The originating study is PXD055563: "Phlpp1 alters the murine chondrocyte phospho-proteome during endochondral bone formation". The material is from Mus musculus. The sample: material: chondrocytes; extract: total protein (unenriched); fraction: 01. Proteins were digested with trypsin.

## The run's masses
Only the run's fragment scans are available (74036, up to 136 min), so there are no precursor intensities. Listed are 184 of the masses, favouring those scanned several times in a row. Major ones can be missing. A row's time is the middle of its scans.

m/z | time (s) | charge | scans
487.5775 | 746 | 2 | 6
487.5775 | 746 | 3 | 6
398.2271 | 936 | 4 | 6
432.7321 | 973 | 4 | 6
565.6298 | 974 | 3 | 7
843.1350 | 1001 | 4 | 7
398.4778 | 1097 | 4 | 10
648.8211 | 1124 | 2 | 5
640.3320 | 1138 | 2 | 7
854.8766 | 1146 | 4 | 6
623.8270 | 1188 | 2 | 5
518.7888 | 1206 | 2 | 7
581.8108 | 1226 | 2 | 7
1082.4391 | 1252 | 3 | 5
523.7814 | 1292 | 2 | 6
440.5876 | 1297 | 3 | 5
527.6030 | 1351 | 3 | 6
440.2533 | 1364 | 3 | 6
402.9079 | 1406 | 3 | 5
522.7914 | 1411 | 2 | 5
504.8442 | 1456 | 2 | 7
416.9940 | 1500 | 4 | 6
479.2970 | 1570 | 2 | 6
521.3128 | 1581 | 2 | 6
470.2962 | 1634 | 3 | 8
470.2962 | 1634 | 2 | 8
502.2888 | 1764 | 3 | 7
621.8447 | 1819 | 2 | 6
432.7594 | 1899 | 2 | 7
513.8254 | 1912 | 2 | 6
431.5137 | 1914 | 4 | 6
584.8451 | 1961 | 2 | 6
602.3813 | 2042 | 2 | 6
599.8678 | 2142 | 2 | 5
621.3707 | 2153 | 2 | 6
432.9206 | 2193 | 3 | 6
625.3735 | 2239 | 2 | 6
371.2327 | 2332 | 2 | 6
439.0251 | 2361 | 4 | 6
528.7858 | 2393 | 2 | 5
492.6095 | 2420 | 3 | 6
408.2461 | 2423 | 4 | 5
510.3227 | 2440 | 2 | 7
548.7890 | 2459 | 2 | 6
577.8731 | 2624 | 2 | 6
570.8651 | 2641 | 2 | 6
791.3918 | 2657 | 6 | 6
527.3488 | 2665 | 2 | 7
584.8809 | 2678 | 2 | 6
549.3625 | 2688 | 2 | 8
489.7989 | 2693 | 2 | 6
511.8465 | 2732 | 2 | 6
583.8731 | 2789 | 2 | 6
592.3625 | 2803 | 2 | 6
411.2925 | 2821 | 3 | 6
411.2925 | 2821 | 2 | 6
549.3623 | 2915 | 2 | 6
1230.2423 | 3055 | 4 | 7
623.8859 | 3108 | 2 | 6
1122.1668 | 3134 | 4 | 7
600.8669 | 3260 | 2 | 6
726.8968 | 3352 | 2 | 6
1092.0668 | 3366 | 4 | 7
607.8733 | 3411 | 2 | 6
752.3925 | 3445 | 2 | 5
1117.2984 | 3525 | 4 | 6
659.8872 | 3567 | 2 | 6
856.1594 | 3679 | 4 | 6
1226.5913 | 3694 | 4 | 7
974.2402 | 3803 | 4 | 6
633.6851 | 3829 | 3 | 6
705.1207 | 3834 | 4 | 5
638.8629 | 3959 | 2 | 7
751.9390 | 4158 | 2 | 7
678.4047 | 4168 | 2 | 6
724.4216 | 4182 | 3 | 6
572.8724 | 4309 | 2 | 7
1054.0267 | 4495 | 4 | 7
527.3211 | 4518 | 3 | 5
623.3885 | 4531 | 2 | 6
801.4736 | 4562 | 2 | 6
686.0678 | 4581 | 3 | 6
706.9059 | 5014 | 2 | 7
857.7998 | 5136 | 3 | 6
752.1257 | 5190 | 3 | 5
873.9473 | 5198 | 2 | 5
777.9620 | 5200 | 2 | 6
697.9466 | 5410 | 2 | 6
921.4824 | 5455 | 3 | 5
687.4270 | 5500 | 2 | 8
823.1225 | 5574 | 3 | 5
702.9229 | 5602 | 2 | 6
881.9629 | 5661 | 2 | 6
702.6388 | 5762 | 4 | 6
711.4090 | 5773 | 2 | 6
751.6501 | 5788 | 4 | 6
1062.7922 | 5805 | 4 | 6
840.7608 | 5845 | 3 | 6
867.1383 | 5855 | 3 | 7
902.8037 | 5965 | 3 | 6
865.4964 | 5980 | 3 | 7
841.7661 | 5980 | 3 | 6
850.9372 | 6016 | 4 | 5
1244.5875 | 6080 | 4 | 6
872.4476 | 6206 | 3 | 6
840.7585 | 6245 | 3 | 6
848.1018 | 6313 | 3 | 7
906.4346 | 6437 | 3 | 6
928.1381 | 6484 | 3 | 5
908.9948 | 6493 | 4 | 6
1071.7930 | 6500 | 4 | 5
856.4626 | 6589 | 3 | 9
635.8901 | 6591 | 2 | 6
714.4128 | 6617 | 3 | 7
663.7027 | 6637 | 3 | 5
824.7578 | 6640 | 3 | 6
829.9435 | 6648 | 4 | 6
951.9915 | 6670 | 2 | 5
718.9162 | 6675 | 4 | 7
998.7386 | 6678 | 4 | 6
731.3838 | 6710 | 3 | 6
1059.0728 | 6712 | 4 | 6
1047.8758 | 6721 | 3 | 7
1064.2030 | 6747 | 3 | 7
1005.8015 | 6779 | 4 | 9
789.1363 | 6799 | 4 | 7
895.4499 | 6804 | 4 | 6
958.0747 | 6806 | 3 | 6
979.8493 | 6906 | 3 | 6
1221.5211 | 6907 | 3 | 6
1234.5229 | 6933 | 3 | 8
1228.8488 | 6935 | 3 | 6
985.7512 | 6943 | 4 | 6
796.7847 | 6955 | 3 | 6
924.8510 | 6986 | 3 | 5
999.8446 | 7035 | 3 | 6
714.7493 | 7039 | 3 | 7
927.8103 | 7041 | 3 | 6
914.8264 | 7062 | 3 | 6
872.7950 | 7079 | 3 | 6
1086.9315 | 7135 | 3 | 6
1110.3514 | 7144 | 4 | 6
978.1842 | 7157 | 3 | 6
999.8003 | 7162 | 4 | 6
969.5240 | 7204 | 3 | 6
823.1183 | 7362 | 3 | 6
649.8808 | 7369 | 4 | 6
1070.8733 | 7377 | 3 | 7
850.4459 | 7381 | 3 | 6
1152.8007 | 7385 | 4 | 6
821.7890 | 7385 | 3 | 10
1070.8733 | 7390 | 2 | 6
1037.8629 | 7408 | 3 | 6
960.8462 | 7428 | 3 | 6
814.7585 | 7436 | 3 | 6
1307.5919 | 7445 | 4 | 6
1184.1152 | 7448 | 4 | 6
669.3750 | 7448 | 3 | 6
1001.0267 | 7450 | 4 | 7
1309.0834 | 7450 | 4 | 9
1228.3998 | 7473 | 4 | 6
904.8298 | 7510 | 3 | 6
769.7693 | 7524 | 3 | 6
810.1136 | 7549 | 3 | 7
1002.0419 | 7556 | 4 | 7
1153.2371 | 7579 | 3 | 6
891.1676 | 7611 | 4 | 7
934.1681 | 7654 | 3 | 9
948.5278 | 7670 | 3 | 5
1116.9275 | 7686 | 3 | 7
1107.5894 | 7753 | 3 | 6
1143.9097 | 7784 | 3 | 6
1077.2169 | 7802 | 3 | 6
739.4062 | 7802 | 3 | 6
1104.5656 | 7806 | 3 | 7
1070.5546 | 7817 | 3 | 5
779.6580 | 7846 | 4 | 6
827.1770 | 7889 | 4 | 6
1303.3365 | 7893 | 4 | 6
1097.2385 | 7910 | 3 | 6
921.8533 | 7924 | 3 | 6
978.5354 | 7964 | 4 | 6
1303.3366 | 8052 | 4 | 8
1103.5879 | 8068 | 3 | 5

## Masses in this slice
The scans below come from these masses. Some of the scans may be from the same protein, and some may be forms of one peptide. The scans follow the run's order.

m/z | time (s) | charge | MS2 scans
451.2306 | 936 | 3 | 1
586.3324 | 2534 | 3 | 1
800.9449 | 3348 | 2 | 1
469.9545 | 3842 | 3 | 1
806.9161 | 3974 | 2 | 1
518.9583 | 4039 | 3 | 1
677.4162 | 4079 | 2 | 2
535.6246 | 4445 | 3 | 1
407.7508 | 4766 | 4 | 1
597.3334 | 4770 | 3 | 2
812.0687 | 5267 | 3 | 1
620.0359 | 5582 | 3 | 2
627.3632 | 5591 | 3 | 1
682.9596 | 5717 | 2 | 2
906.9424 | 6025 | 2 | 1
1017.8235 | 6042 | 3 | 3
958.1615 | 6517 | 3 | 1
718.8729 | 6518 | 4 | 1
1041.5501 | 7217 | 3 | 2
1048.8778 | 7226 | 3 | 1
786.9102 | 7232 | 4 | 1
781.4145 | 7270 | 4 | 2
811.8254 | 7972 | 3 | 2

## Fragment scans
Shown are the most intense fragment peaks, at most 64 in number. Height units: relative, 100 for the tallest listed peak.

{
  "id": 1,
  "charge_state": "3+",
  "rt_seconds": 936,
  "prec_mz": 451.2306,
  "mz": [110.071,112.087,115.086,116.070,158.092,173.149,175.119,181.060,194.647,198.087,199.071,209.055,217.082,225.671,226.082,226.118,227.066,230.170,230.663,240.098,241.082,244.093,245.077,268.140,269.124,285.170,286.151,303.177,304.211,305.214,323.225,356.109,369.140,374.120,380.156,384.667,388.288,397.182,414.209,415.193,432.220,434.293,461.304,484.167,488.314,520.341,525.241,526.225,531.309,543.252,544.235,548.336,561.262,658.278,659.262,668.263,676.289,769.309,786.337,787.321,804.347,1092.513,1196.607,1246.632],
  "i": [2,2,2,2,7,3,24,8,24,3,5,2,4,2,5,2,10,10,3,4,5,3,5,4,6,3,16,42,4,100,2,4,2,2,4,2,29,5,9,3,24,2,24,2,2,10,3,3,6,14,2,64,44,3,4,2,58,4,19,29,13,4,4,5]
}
Possible sequences:
- DK[+304.2071]QDEEQR (confidence 0.99)
Source protein: Calreticulin (Calr, P14211)
Fragment ions:
- y1 +R, 175.119
- y2 +Q, 303.177
- y3 +E, 432.220
- y4 +E, 561.262
- y5 +D, 676.289
- y6 +Q, 804.347
- b2 +DK[+304.2071], 548.336
- y1-NH3, 158.092
- y2-NH3, 286.151
- y3-H2O, 414.209
- y3-NH3, 415.193
- y4-H2O, 543.252
- y4-NH3, 544.235
- y5-H2O, 658.278
- y5-NH3, 659.262
- y6-H2O, 786.337
- y6-NH3, 787.321
- b2-NH3, 531.309
- a2, 520.341
- internal DE-CO, 217.082
- internal DE-H2O, 227.066
- internal QD, 244.093
- internal DE, 245.077
- internal DEE-H2O, 356.109
- internal DEE, 374.120
- R-NH3 immonium, 112.087
- tag ion, 305.214

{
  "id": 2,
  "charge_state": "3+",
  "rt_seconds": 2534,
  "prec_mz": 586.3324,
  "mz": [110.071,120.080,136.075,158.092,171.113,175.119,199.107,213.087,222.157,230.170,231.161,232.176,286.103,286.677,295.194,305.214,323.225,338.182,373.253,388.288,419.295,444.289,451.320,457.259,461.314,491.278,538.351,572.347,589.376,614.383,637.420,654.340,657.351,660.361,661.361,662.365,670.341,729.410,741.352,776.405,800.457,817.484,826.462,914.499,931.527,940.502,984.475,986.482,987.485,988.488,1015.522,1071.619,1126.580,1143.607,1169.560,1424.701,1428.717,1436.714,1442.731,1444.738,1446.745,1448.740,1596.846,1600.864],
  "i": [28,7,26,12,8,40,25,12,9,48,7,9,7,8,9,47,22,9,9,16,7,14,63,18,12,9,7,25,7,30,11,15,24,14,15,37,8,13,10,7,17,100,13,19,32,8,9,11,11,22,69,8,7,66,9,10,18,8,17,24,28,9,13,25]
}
Possible sequences:
- [+304.2071]-RQIDNPDYK[+304.2071] (confidence 0.99)
Source protein: Calreticulin (Calr, P14211)
Fragment ions:
- y1 +K[+304.2071], 451.320
- y2 +Y, 614.383
- y3 +D, 729.410
- y4 +P, 826.462
- y5 +N, 940.502
- b1 +[+304.2071]-R, 461.314
- b1²⁺, 231.161
- b2 +Q, 589.376
- b4 +ID, 817.484
- b5 +N, 931.527
- b7 +PD, 1143.607
- b2-NH3, 572.347
- b2-NH3²⁺, 286.677
- b4-NH3, 800.457
- b5-NH3, 914.499
- b5-H2O²⁺, 457.259
- b7-NH3, 1126.580
- Y immonium, 136.075
- tag ion, 305.214

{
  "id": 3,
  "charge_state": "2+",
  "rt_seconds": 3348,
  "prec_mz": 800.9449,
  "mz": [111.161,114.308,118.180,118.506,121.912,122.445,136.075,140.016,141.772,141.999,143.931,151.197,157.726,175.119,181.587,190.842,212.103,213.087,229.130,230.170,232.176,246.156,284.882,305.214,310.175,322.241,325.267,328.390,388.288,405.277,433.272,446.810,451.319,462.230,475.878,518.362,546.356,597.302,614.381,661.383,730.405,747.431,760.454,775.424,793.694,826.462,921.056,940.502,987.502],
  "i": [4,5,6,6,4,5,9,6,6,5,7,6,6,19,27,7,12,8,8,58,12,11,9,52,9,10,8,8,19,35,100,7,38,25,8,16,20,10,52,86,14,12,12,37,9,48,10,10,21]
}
Relative to scan 2, this peptide measures about 156.10 Da lighter. Recurring here: scan 2's y1, y2, y4 and y5. Shifted by that mass: that scan's b2 to 433.272 (b1 here), b4 to 661.383 (b3 here), b5 to 775.424 (b4 here), b7 to 987.502 (b6 here).
Possible sequences:
- [+304.2071]-QIDNPDYK[+304.2071] (confidence 0.99)
Source protein: Calreticulin (Calr, P14211)
Fragment ions:
- y1 +K[+304.2071], 451.319
- y2 +Y, 614.381
- y4 +PD, 826.462
- y5 +N, 940.502
- b1 +[+304.2071]-Q, 433.272
- b2 +I, 546.356
- b3 +D, 661.383
- b4 +N, 775.424
- b6 +PD, 987.502
- a1, 405.277
- a2, 518.362
- a4, 747.431
- internal NP, 212.103
- internal PD, 213.087
- Y immonium, 136.075
- tag ion, 305.214

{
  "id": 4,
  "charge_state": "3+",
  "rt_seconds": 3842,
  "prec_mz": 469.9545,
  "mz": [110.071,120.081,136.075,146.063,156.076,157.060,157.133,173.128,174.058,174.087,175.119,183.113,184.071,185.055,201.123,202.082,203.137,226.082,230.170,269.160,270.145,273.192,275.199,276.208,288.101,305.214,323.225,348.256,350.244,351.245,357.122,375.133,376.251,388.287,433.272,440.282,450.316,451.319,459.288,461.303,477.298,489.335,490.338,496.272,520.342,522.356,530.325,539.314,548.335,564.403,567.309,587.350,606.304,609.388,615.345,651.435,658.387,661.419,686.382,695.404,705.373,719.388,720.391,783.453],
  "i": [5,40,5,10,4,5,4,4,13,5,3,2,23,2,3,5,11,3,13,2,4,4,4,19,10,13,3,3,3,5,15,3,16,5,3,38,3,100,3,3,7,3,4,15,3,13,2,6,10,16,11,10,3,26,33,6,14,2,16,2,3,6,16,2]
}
Possible sequences:
- [+304.2071]-FYALSAK[+304.2071] (confidence 0.90)
Source protein: Calreticulin (Calr, P14211)
Fragment ions:
- y1 +K[+304.2071], 451.319
- y2 +A, 522.356
- y3 +S, 609.388
- b2 +[+304.2071]-FY, 615.345
- b3 +A, 686.382
- a2, 587.350
- a3, 658.387
- F immonium, 120.081
- Y immonium, 136.075
- tag ion, 305.214

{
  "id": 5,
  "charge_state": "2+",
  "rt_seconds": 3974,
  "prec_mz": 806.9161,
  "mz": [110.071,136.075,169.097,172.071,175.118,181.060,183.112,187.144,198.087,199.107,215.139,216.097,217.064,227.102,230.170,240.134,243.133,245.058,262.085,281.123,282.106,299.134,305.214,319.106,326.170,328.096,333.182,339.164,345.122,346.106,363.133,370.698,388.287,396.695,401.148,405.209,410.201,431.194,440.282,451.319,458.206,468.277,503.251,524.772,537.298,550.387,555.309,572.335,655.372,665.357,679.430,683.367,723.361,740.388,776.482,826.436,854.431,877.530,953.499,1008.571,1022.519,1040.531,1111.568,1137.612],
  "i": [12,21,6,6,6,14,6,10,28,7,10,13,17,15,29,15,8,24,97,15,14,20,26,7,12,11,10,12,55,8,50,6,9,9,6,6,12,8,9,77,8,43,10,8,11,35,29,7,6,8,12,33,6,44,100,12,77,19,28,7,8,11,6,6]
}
Possible sequences:
- M[+15.9949]NTLEMTPEVK[+304.2071] (confidence 0.99)
Source protein: Heme oxygenase 1 (Hmox1, P14901)
Fragment ions:
- y1 +K[+304.2071], 451.319
- y2 +V, 550.387
- y3 +E, 679.430
- y4 +P, 776.482
- y5 +T, 877.530
- y6 +M, 1008.571
- y7 +E, 1137.612
- b2 +M[+15.9949]N, 262.085
- b3 +T, 363.133
- b2-CH4SO, 198.087
- b2-NH3, 245.058
- b3-CH4SO, 299.134
- b3-H2O, 345.122
- b3-NH3, 346.106
- b4-H2O, 458.206
- internal PEV, 326.170
- tag ion, 305.214

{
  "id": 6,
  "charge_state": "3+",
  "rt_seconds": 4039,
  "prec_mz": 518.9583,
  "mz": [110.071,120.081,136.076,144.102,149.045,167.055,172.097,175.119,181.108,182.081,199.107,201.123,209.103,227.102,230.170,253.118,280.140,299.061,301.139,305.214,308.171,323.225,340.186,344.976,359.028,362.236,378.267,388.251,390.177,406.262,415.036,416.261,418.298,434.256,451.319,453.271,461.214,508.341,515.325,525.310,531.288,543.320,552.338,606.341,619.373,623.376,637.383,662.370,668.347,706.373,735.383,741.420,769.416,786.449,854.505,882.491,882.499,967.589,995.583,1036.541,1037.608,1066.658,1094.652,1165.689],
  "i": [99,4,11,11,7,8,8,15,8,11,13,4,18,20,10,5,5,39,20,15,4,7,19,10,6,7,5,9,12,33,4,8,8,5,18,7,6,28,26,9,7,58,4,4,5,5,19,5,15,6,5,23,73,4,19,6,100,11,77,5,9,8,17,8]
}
Possible sequences:
- [+304.2071]-THPELLVAHAY (confidence 0.99)
Source protein: Heme oxygenase 1 (Hmox1, P14901)
Fragment ions:
- y1 +Y, 182.081
- y2 +A, 253.118
- y3 +H, 390.177
- y4 +A, 461.214
- y7 +LLV, 786.449
- b1 +[+304.2071]-T, 406.262
- b2 +H, 543.320
- b4 +PE, 769.416
- b5 +L, 882.499
- b6 +L, 995.583
- b7 +V, 1094.652
- b8 +A, 1165.689
- b2-H2O, 525.310
- a1, 378.267
- a2, 515.325
- a4, 741.420
- a5, 854.505
- a6, 967.589
- a7, 1066.658
- internal AH-CO, 181.108
- internal PE-CO, 199.107
- internal AH, 209.103
- internal PE, 227.102
- internal AHA, 280.140
- internal VAH, 308.171
- internal PEL, 340.186
- internal PELL, 453.271
- internal PELLV, 552.338
- internal PELLVA, 623.376
- H immonium, 110.071
- Y immonium, 136.076
- tag ion, 305.214

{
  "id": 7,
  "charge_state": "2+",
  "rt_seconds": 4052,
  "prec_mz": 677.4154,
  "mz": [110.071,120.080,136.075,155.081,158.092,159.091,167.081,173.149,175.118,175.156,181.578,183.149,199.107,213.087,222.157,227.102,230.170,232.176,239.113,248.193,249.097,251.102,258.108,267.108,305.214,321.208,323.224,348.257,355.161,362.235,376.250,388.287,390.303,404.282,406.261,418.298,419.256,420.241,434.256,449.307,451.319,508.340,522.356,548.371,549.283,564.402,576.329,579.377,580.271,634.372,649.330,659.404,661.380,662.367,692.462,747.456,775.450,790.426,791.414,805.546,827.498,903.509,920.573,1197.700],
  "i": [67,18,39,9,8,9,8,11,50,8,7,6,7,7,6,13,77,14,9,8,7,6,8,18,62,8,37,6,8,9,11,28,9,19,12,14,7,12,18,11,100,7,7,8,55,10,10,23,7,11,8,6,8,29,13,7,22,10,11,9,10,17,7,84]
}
Possible sequences: unknown

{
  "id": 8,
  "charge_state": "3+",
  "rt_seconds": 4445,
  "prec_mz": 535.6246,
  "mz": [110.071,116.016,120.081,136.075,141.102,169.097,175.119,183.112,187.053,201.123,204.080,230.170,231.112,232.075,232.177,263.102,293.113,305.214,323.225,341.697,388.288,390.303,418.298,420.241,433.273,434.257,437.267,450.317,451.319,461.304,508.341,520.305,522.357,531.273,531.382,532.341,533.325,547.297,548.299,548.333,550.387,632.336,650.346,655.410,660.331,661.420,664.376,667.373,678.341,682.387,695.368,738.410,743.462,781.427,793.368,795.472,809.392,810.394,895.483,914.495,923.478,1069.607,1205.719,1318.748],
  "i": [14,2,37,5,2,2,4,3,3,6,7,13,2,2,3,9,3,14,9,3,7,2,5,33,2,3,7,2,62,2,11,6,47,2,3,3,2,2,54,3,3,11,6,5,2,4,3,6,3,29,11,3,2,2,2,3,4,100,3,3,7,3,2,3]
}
Possible sequences:
- [+304.2071]-DQFDIC[+57.0215]AK[+304.2071] (confidence 0.99)
Source protein: Solute carrier family 12 member 4 (Slc12a4, Q9JIS8)
Fragment ions:
- y1 +K[+304.2071], 451.319
- y2 +A, 522.357
- y3 +C[+57.0215], 682.387
- y3²⁺, 341.697
- y4 +I, 795.472
- b1 +[+304.2071]-D, 420.241
- b2 +Q, 548.299
- b3 +F, 695.368
- b4 +D, 810.394
- b5 +I, 923.478
- y3-H2O, 664.376
- b2-NH3, 531.273
- b3-NH3, 678.341
- b4-NH3, 793.368
- a2, 520.305
- a3, 667.373
- a5, 895.483
- internal C[+57.0215]A-CO, 204.080
- internal C[+57.0215]A, 232.075
- internal FD, 263.102
- F immonium, 120.081
- tag ion, 305.214

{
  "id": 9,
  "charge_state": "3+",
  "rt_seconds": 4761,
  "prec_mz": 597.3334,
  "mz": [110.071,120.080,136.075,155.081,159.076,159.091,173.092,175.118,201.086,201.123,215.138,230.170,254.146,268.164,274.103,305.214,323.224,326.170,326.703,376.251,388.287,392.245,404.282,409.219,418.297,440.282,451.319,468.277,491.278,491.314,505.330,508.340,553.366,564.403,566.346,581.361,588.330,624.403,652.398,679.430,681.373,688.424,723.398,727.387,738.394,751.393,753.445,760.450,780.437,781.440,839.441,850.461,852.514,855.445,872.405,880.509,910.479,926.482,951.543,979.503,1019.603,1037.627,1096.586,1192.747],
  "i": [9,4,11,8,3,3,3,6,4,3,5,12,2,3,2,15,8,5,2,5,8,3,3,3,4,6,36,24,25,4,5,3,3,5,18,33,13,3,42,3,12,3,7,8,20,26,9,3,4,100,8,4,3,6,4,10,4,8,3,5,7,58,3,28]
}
Possible sequences:
- [+304.2071]-YLAEVATGDDK[+304.2071] (confidence 0.99)
Source protein: 14-3-3 protein sigma (Sfn, O70456)
Fragment ions:
- y1 +K[+304.2071], 451.319
- y2 +D, 566.346
- y3 +D, 681.373
- y4 +G, 738.394
- y5 +T, 839.441
- y6 +A, 910.479
- b1 +[+304.2071]-Y, 468.277
- b2 +L, 581.361
- b3 +A, 652.398
- b4 +E, 781.440
- b5 +V, 880.509
- b6 +A, 951.543
- a1, 440.282
- a2, 553.366
- a3, 624.403
- a4, 753.445
- a5, 852.514
- internal AT-H2O, 155.081
- internal TG, 159.076
- internal AT, 173.092
- internal AE, 201.086
- internal TGD, 274.103
- Y immonium, 136.075
- tag ion, 305.214

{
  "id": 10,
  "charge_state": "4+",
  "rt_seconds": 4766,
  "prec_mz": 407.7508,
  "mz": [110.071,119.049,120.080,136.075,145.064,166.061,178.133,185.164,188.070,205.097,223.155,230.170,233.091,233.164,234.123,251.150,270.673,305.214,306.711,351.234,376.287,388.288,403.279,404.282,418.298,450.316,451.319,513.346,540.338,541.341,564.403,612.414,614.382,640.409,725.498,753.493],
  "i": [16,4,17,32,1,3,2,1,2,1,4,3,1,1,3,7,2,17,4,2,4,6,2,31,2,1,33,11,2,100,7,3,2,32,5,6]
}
Possible sequences:
- [+304.2071]-VHVIFNYK[+304.2071] (confidence 0.99)
Source protein: Calreticulin (Calr, P14211)
Fragment ions:
- y1 +K[+304.2071], 451.319
- y2 +Y, 614.382
- b1 +[+304.2071]-V, 404.282
- b2 +H, 541.341
- b3 +V, 640.409
- b4 +I, 753.493
- a1, 376.287
- a2, 513.346
- a3, 612.414
- a4, 725.498
- H immonium, 110.071
- F immonium, 120.080
- Y immonium, 136.075
- tag ion, 305.214

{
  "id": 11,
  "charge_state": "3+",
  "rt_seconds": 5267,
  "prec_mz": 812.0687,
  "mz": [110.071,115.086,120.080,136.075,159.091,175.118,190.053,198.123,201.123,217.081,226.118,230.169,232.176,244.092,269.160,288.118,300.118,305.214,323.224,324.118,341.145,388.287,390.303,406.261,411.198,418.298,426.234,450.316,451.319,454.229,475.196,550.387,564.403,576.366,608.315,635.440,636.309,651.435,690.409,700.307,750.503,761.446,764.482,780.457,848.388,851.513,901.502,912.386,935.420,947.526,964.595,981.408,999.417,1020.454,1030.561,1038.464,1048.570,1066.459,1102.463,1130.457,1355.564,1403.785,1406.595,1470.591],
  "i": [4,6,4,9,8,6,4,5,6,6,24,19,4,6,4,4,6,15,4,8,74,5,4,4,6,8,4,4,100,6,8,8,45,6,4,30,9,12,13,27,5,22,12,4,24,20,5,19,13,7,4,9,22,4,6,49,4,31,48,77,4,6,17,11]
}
Possible sequences:
- [+42.0106]-M[+15.9949]ERPQPDSMPQDLSEALK[+304.2071] (confidence 0.99)
Source protein: Heme oxygenase 1 (Hmox1, P14901)
Fragment ions:
- y1 +K[+304.2071], 451.319
- y2 +L, 564.403
- y3 +A, 635.440
- y4 +E, 764.482
- y5 +S, 851.513
- y6 +L, 964.595
- b1 +[+42.0106]-M[+15.9949], 190.053
- b3 +ER, 475.196
- b5 +PQ, 700.307
- b7 +PD, 912.386
- b8 +S, 999.417
- b9 +M, 1130.457
- b11 +PQ, 1355.564
- b12 +D, 1470.591
- b3-CH4SO, 411.198
- b5-CH4SO, 636.309
- b7-CH4SO, 848.388
- b8-CH4SO, 935.420
- b8-H2O, 981.408
- b9-CH4SO, 1066.459
- b12-CH4SO, 1406.595
- a9, 1102.463
- internal PQ-CO, 198.123
- internal LS, 201.123
- internal SE, 217.081
- internal PQ, 226.118
- internal QD, 244.092
- internal SEA, 288.118
- internal PDS, 300.118
- internal QPD, 341.145
- internal PQDL, 454.229
- tag ion, 305.214

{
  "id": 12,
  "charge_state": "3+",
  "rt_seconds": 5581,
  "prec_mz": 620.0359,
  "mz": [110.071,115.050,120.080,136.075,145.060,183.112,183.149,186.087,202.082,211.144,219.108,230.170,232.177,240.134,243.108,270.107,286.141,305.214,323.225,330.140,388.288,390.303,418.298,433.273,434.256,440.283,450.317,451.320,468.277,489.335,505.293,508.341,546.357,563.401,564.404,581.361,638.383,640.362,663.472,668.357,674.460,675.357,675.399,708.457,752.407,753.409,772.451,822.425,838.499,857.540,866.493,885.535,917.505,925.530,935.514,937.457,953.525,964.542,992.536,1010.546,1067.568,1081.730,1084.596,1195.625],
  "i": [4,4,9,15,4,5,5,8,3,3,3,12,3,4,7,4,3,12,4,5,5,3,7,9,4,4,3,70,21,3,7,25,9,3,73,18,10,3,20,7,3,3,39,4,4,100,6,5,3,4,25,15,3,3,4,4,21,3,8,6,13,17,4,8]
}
Possible sequences:
- [+304.2071]-YLGDLSGGQVLK[+304.2071] (confidence 0.99)
Source protein: Heme oxygenase 1 (Hmox1, P14901)
Fragment ions:
- y1 +K[+304.2071], 451.320
- y2 +L, 564.404
- y3 +V, 663.472
- b1 +[+304.2071]-Y, 468.277
- b2 +L, 581.361
- b3 +G, 638.383
- b4 +D, 753.409
- b5 +L, 866.493
- b6 +S, 953.525
- b7 +G, 1010.546
- b8 +G, 1067.568
- b9 +Q, 1195.625
- b6-H2O, 935.514
- b7-H2O, 992.536
- a1, 440.283
- a5, 838.499
- a6, 925.530
- internal GG, 115.050
- internal SG, 145.060
- internal GQ, 186.087
- internal SGG, 202.082
- internal GGQ, 243.108
- internal LGD, 286.141
- internal SGGQ, 330.140
- Y immonium, 136.075
- tag ion, 305.214

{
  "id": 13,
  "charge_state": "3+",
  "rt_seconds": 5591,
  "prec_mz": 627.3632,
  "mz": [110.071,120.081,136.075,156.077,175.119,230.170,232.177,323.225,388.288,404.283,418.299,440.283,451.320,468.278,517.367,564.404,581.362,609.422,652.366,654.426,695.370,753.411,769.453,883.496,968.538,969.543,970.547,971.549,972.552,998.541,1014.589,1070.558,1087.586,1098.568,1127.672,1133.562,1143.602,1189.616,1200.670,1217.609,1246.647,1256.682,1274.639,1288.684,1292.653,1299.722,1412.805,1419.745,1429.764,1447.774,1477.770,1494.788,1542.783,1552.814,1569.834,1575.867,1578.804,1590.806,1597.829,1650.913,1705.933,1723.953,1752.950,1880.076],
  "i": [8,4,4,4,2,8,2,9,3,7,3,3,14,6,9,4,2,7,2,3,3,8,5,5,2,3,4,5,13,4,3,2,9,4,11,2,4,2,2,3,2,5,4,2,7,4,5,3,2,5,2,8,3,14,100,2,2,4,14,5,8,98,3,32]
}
Possible sequences: unassigned

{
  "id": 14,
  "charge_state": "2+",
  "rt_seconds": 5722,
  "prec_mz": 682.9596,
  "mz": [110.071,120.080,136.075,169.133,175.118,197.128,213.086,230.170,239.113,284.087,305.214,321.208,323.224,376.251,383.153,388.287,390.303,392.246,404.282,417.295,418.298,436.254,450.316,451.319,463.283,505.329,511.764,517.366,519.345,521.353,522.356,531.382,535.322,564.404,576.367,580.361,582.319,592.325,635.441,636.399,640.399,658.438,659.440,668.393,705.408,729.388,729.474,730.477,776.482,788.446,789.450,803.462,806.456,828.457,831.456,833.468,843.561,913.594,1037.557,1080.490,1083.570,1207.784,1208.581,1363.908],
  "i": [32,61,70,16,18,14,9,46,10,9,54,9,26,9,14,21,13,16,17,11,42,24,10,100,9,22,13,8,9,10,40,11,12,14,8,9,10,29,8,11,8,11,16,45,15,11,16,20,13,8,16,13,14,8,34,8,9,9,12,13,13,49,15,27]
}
Possible sequences:
- [+304.2071]-LLQAIAK[+304.2071] (confidence 0.95)
Source protein: Solute carrier family 12 member 4 (Slc12a4, Q9JIS8) (or a close relative)
Fragment ions:
- y1 +K[+304.2071], 451.319
- y2 +A, 522.356
- y3 +I, 635.441
- b1 +[+304.2071]-L, 418.298
- b2 +L, 531.382
- b3 +Q, 659.440
- b4 +A, 730.477
- b5 +I, 843.561
- y2-NH3, 505.329
- a1, 390.303
- tag ion, 305.214
Likely co-fragmented peptide: [+304.2071]-SAELTFELPDNAK[+304.2071] [z=3] - b2 463.283, b3 592.325, y3 636.399, b4 705.408, b5 806.456

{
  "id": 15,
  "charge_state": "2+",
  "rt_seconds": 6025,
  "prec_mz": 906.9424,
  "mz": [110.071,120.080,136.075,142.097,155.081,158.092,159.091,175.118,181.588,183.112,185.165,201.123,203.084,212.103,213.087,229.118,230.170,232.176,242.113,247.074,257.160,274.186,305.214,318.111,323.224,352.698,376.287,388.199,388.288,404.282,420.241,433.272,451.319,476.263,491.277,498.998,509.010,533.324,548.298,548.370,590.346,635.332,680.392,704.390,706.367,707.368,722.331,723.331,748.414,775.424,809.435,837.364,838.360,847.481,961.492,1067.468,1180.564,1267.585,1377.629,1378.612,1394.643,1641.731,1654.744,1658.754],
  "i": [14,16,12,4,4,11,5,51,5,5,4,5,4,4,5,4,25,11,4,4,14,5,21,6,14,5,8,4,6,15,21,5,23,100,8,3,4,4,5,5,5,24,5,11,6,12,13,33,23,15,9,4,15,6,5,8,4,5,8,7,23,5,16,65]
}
Possible sequences:
- [+304.2071]-DQSLVEDMDAMVR (confidence 0.99)
Source protein: Putative phospholipase B-like 2 (Plbd2, Q3TCN2)
Fragment ions:
- y1 +R, 175.118
- y2 +V, 274.186
- y4 +AM, 476.263
- y6 +MD, 722.331
- y7 +D, 837.364
- b1 +[+304.2071]-D, 420.241
- b2 +Q, 548.298
- b3 +S, 635.332
- b4 +L, 748.414
- b5 +V, 847.481
- y1-NH3, 158.092
- y2-NH3, 257.160
- y3-NH3, 388.199
- internal MDA, 318.111
- tag ion, 305.214

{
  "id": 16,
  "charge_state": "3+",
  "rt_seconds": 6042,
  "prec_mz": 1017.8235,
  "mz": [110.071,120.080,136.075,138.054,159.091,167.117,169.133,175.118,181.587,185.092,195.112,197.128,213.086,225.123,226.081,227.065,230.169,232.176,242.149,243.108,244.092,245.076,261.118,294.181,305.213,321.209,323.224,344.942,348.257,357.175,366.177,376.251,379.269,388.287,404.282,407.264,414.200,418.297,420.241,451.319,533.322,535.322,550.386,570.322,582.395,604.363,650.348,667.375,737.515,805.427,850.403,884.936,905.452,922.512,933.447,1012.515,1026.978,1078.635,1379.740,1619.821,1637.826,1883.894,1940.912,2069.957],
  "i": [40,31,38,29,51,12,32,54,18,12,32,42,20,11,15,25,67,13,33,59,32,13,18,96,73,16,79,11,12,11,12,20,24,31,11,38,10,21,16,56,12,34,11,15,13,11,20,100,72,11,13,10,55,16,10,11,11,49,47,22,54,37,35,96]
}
Possible sequences:
- [+304.2071]-K[+304.2071]PEDWDEEMDGEWEPPVIQN (confidence 0.99)
Source protein: Calreticulin (Calr, P14211)
Fragment ions:
- y2 +QN, 261.118
- y5 +PVI, 570.322
- y6 +P, 667.375
- b1 +[+304.2071]-K[+304.2071], 737.515
- b4 +PED, 1078.635
- b6 +WD, 1379.740
- b8 +EE, 1637.826
- b9²⁺ +M, 884.936
- b10 +D, 1883.894
- b11 +G, 1940.912
- b12 +E, 2069.957
- y2-H2O, 243.108
- y2-NH3, 244.092
- y3-NH3, 357.175
- y6-NH3, 650.348
- b8-H2O, 1619.821
- b10-H2O²⁺, 933.447
- internal PPV, 294.181
- internal PPVI, 407.264
- internal PPVIQ, 535.322
- W immonium, 159.091
- tag ion, 305.213

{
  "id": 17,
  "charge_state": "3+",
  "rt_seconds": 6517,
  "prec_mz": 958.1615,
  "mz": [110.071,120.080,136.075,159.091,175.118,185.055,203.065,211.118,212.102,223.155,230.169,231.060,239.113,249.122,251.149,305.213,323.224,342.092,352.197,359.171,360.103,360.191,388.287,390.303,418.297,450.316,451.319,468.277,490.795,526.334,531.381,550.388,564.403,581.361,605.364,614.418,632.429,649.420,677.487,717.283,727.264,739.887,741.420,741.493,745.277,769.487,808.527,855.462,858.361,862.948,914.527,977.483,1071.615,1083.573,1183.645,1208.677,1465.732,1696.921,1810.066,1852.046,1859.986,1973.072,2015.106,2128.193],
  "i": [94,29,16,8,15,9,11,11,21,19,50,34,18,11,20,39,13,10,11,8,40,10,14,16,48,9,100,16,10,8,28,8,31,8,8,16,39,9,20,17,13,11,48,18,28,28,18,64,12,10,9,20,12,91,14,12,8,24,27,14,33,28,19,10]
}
Possible sequences:
- DDEFTHLYTLIVRPDNTYEVK[+304.2071] (confidence 0.90)
Source protein: Calreticulin (Calr, P14211)
Fragment ions:
- y1 +K[+304.2071], 451.319
- y2 +V, 550.388
- y13, 1852.046
- y14 +Y, 2015.106
- y15 +L, 2128.193
- y17²⁺ +TH, 1183.645
- b2 +DD, 231.060
- b3 +E, 360.103
- b6 +FTH, 745.277
- b7 +L, 858.361
- b3-H2O, 342.092
- b6-H2O, 727.264
- a2, 203.065
- a6, 717.283
- internal THL, 352.197
- H immonium, 110.071
- F immonium, 120.080
- Y immonium, 136.075
- tag ion, 305.213

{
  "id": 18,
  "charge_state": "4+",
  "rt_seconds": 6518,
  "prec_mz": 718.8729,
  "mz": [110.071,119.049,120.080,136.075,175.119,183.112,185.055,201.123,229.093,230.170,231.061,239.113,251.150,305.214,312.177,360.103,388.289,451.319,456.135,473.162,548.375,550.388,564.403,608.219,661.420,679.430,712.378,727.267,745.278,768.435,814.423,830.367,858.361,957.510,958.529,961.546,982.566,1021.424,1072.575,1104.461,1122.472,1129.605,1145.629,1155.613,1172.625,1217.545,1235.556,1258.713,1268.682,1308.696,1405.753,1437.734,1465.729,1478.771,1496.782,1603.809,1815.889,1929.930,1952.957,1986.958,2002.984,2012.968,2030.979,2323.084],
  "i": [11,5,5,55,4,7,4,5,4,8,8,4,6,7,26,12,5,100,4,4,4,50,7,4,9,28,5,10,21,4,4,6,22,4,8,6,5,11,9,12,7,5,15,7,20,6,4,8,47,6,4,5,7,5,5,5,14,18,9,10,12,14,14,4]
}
Same neutral mass as scan 17, in a different charge state and at about the same time. The peaks in common include scan 17's b2, b3, b6, b7, y1 and y2.
Possible sequences:
- DDEFTHLYTLIVRPDNTYEVK[+304.2071] (confidence 0.99)
Source protein: Calreticulin (Calr, P14211)
Fragment ions:
- y1 +K[+304.2071], 451.319
- y2 +V, 550.388
- y3 +E, 679.430
- b2 +DD, 231.061
- b3 +E, 360.103
- b5 +FT, 608.219
- b6 +H, 745.278
- b7 +L, 858.361
- b8 +Y, 1021.424
- b9 +T, 1122.472
- b10 +L, 1235.556
- b13 +IVR, 1603.809
- b15 +PD, 1815.889
- b16 +N, 1929.930
- b17 +T, 2030.979
- b19 +YE, 2323.084
- y3-H2O, 661.420
- b6-H2O, 727.267
- b9-H2O, 1104.461
- b10-H2O, 1217.545
- b17-H2O, 2012.968
- a7, 830.367
- a17, 2002.984
- internal TH, 239.113
- internal HL, 251.150
- H immonium, 110.071
- F immonium, 120.080
- Y immonium, 136.075
- tag ion, 305.214

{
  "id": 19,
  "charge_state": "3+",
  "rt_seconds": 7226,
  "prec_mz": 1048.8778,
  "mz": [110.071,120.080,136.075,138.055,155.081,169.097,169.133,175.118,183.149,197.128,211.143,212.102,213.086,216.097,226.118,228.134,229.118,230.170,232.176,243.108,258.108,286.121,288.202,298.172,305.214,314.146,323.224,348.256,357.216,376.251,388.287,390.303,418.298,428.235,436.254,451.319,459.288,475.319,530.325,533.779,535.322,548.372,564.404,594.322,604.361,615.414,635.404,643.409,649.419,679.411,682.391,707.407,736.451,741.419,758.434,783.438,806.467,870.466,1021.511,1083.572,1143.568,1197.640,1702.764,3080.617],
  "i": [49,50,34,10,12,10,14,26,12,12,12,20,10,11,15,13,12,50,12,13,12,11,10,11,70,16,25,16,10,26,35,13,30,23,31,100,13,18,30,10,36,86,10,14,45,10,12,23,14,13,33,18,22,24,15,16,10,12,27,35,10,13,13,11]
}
Possible sequences:
- [+304.2071]-AM[+15.9949]ALPSSGEGLAFFTFPNIDSPTK[+304.2071] and a sodium ion in place of a proton (+21.982 Da), position not fixed by the fragments (confidence 0.35)
- other (confidence 0.65)
Source protein: Heme oxygenase 1 (Hmox1, P14901), if the peptide is right
Fragment ions:
- y1 +K[+304.2071], 451.319
- y3 +PT, 649.419
- y4 +S, 736.451
- y8, 1197.640
- b1 +[+304.2071]-A, 376.251
- b3 +M[+15.9949]A, 594.322
- b4 +L, 707.407
- b2-CH4SO, 459.288
- b3-CH4SO, 530.325
- b4-CH4SO, 643.409
- a1, 348.256
- a4, 679.411
- F immonium, 120.080
- tag ion, 305.214

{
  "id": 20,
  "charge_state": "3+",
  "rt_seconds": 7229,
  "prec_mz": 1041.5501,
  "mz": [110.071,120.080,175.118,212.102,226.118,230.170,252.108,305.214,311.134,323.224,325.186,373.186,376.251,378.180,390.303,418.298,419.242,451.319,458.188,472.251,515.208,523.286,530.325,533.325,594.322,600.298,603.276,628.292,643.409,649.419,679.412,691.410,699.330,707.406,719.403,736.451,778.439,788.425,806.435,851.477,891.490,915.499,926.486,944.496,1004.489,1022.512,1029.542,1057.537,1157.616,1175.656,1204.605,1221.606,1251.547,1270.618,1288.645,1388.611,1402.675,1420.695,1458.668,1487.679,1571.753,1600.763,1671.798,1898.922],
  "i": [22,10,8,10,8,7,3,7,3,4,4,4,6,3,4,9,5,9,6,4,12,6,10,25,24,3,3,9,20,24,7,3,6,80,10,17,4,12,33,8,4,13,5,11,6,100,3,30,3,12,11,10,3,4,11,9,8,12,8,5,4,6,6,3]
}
Possible sequences:
- [+304.2071]-AM[+15.9949]ALPSSGEGLAFFTFPNIDSPTK[+304.2071] (confidence 0.90)
Source protein: Heme oxygenase 1 (Hmox1, P14901)
Fragment ions:
- y1 +K[+304.2071], 451.319
- y3 +PT, 649.419
- y4 +S, 736.451
- y5 +D, 851.477
- y8 +PNI, 1175.656
- b1 +[+304.2071]-A, 376.251
- b2 +M[+15.9949], 523.286
- b3 +A, 594.322
- b4 +L, 707.406
- b6 +PS, 891.490
- b10, 1221.606
- b3-CH4SO, 530.325
- b4-CH4SO, 643.409
- b10-CH4SO, 1157.616
- a4, 679.412
- internal PNI, 325.186
- internal PSSGE, 458.188
- internal FPNI, 472.251
- internal PSSGEG, 515.208
- F immonium, 120.080
- tag ion, 305.214
Likely co-fragmented peptide: [+304.2071]-LDWSHNFTNMLGYTDPQFTELMR [z=3] - y1 175.118, y3 419.242, b2 533.325, b3 719.403, b4 806.435, b6 1057.537, b7 1204.605

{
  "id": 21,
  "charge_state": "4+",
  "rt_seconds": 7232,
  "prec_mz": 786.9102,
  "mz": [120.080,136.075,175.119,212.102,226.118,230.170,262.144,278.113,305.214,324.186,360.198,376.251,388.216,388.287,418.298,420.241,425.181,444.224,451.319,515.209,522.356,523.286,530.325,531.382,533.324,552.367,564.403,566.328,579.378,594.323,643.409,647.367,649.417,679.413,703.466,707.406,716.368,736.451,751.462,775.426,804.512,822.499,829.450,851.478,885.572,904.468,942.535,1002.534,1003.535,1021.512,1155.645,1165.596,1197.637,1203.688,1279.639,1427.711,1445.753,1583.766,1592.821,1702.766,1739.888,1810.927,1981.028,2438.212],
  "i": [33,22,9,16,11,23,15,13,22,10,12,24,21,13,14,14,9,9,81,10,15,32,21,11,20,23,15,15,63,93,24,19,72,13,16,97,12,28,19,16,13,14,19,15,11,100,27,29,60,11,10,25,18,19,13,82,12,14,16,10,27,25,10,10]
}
Against scan 20, this peptide measures about 21.98 Da heavier. Recurring here: that scan's b1, b2, b3, b4, y1, y3 and y4. Moved by the same mass: that scan's y8 to 1197.637.
Possible sequences:
- [+304.2071]-AM[+15.9949]ALPSSGEGLAFFTFPNIDSPTK[+304.2071] + a sodium ion in place of a proton (+21.982 Da) (site open) (confidence 0.90)
Source protein: Heme oxygenase 1 (Hmox1, P14901)
Fragment ions:
- y1 +K[+304.2071], 451.319
- y2 +T, 552.367
- y3 +P, 649.417
- y4 +S, 736.451
- y8, 1197.637
- y10 +TF, 1445.753
- y11 +F, 1592.821
- y12 +F, 1739.888
- y13 +A, 1810.927
- y15 +GL, 1981.028
- y20, 2438.212
- b1 +[+304.2071]-A, 376.251
- b2 +M[+15.9949], 523.286
- b3 +A, 594.323
- b4 +L, 707.406
- b3-CH4SO, 530.325
- b4-CH4SO, 643.409
- a3, 566.328
- a4, 679.413
- internal PSSGEG, 515.209
- F immonium, 120.080
- tag ion, 305.214

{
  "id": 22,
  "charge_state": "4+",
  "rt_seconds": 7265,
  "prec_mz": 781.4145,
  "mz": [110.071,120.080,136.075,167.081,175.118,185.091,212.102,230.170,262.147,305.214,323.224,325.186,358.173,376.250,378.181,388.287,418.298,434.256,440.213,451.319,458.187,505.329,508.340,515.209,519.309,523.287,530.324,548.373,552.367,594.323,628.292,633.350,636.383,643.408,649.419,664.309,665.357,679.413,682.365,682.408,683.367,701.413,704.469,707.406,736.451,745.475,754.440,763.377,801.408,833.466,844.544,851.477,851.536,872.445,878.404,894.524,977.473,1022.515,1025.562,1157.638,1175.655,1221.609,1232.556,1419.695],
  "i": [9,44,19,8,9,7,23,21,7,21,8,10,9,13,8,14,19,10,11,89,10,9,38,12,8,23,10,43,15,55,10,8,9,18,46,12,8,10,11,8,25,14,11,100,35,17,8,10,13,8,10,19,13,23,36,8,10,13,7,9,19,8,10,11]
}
The same neutral mass as scan 20, at another charge. Recurring here: that scan's b3, b4, b10, y1, y3, y4, y5 and y8.
Possible sequences:
- [+304.2071]-AM[+15.9949]ALPSSGEGLAFFTFPNIDSPTK[+304.2071] (confidence 0.90)
Source protein: Heme oxygenase 1 (Hmox1, P14901)
Fragment ions:
- y1 +K[+304.2071], 451.319
- y2 +T, 552.367
- y3 +P, 649.419
- y4 +S, 736.451
- y5 +D, 851.477
- y8 +PNI, 1175.655
- b1 +[+304.2071]-A, 376.250
- b2 +M[+15.9949], 523.287
- b3 +A, 594.323
- b4 +L, 707.406
- b10, 1221.609
- y5-H2O, 833.466
- y8-H2O, 1157.638
- b3-CH4SO, 530.324
- b4-CH4SO, 643.408
- a4, 679.413
- internal PS-H2O, 167.081
- internal PS, 185.091
- internal PN, 212.102
- internal PNI, 325.186
- internal PNID, 440.213
- internal PSSGE, 458.187
- internal PSSGEG, 515.209
- F immonium, 120.080
- tag ion, 305.214

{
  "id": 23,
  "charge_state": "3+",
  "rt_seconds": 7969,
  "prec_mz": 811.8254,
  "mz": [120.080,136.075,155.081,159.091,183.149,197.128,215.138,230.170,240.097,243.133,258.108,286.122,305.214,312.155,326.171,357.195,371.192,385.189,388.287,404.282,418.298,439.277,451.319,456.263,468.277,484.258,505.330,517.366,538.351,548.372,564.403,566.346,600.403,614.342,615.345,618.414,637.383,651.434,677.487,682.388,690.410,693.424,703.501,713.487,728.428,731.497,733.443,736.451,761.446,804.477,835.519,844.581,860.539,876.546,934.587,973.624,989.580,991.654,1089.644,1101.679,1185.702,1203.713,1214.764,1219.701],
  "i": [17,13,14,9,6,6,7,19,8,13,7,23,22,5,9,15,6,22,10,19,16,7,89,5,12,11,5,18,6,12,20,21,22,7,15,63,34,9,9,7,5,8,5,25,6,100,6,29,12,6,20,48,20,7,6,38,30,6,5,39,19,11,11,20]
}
Possible sequences:
- [+304.2071]-VLTILEQIPGMVVVADK[+304.2071] (confidence 0.99)
Source protein: Putative phospholipase B-like 2 (Plbd2, Q3TCN2)
Fragment ions:
- y1 +K[+304.2071], 451.319
- y2 +D, 566.346
- y3 +A, 637.383
- y4 +V, 736.451
- y5 +V, 835.519
- y6 +V, 934.587
- y9 +PGM, 1219.701
- b1 +[+304.2071]-V, 404.282
- b2 +L, 517.366
- b3 +T, 618.414
- b4 +I, 731.497
- b5 +L, 844.581
- b6 +E, 973.624
- b7 +Q, 1101.679
- b8 +I, 1214.764
- b3-H2O, 600.403
- b4-H2O, 713.487
- a4, 703.501
- internal PG, 155.081
- internal LT-H2O, 197.128
- internal LT, 215.138
- internal EQ-H2O, 240.097
- internal LE, 243.133
- internal EQ, 258.108
- internal PGM, 286.122
- internal LEQ, 371.192
- internal PGMV, 385.189
- internal PGMVV, 484.258
- tag ion, 305.214

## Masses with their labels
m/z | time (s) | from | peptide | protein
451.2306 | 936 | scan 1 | DK[+304.2071]QDEEQR | Calr
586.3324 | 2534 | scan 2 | [+304.2071]-RQIDNPDYK[+304.2071] | Calr
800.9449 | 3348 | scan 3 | [+304.2071]-QIDNPDYK[+304.2071] | Calr
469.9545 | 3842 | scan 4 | [+304.2071]-FYALSAK[+304.2071] | Calr
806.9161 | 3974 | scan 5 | M[+15.9949]NTLEMTPEVK[+304.2071] | Hmox1
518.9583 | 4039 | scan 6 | [+304.2071]-THPELLVAHAY | Hmox1
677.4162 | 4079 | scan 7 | unknown | -
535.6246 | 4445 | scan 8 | [+304.2071]-DQFDIC[+57.0215]AK[+304.2071] | Slc12a4
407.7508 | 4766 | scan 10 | [+304.2071]-VHVIFNYK[+304.2071] | Calr
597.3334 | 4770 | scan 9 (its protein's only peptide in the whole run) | [+304.2071]-YLAEVATGDDK[+304.2071] | Sfn (rests on one peptide)
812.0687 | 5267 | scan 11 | [+42.0106]-M[+15.9949]ERPQPDSMPQDLSEALK[+304.2071] | Hmox1
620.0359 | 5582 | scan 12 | [+304.2071]-YLGDLSGGQVLK[+304.2071] | Hmox1
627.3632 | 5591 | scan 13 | unknown | -
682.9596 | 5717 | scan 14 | [+304.2071]-LLQAIAK[+304.2071] | Slc12a4 (or a close relative)
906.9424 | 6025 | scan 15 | [+304.2071]-DQSLVEDMDAMVR | Plbd2
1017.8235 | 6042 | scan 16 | [+304.2071]-K[+304.2071]PEDWDEEMDGEWEPPVIQN | Calr
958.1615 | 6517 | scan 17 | DDEFTHLYTLIVRPDNTYEVK[+304.2071] | Calr
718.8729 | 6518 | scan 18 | DDEFTHLYTLIVRPDNTYEVK[+304.2071] | Calr
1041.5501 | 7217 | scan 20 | [+304.2071]-AM[+15.9949]ALPSSGEGLAFFTFPNIDSPTK[+304.2071] | Hmox1
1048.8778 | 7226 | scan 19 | [+304.2071]-AM[+15.9949]ALPSSGEGLAFFTFPNIDSPTK[+304.2071] with a sodium ion in place of a proton (+21.982 Da); the site is not settled (only a guess) | Hmox1, if the peptide is right
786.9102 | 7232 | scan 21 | [+304.2071]-AM[+15.9949]ALPSSGEGLAFFTFPNIDSPTK[+304.2071] + a sodium ion in place of a proton (+21.982 Da) (site open) | Hmox1
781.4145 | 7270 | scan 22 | [+304.2071]-AM[+15.9949]ALPSSGEGLAFFTFPNIDSPTK[+304.2071] | Hmox1
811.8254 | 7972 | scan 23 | [+304.2071]-VLTILEQIPGMVVVADK[+304.2071] | Plbd2

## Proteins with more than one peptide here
- Scans 1, 2, 3, 4, 10, 16, 17 and 18: 7 peptides of Calreticulin (Calr, P14211). These scans cover residues 74-80, 144-151, 165-185, 249-268, 278-286 and 359-366 of its 416 residues.
- Scans 5, 6, 11, 12, 20, 21 and 22: 5 peptides of Heme oxygenase 1 (Hmox1, P14901). These scans cover residues 1-18, 124-134, 137-148, 154-177 and 186-196 of its 289 residues. Scan 19 may belong here too.
- Scans 8 and 14: 2 peptides of Solute carrier family 12 member 4 (Slc12a4, Q9JIS8). These scans cover residues 318-325 and 529-535 of its 1085 residues. 1 of the peptides could also come from a close relative.
- Scans 15 and 23: 2 peptides of Putative phospholipase B-like 2 (Plbd2, Q3TCN2). These scans cover residues 402-418 and 470-482 of its 594 residues.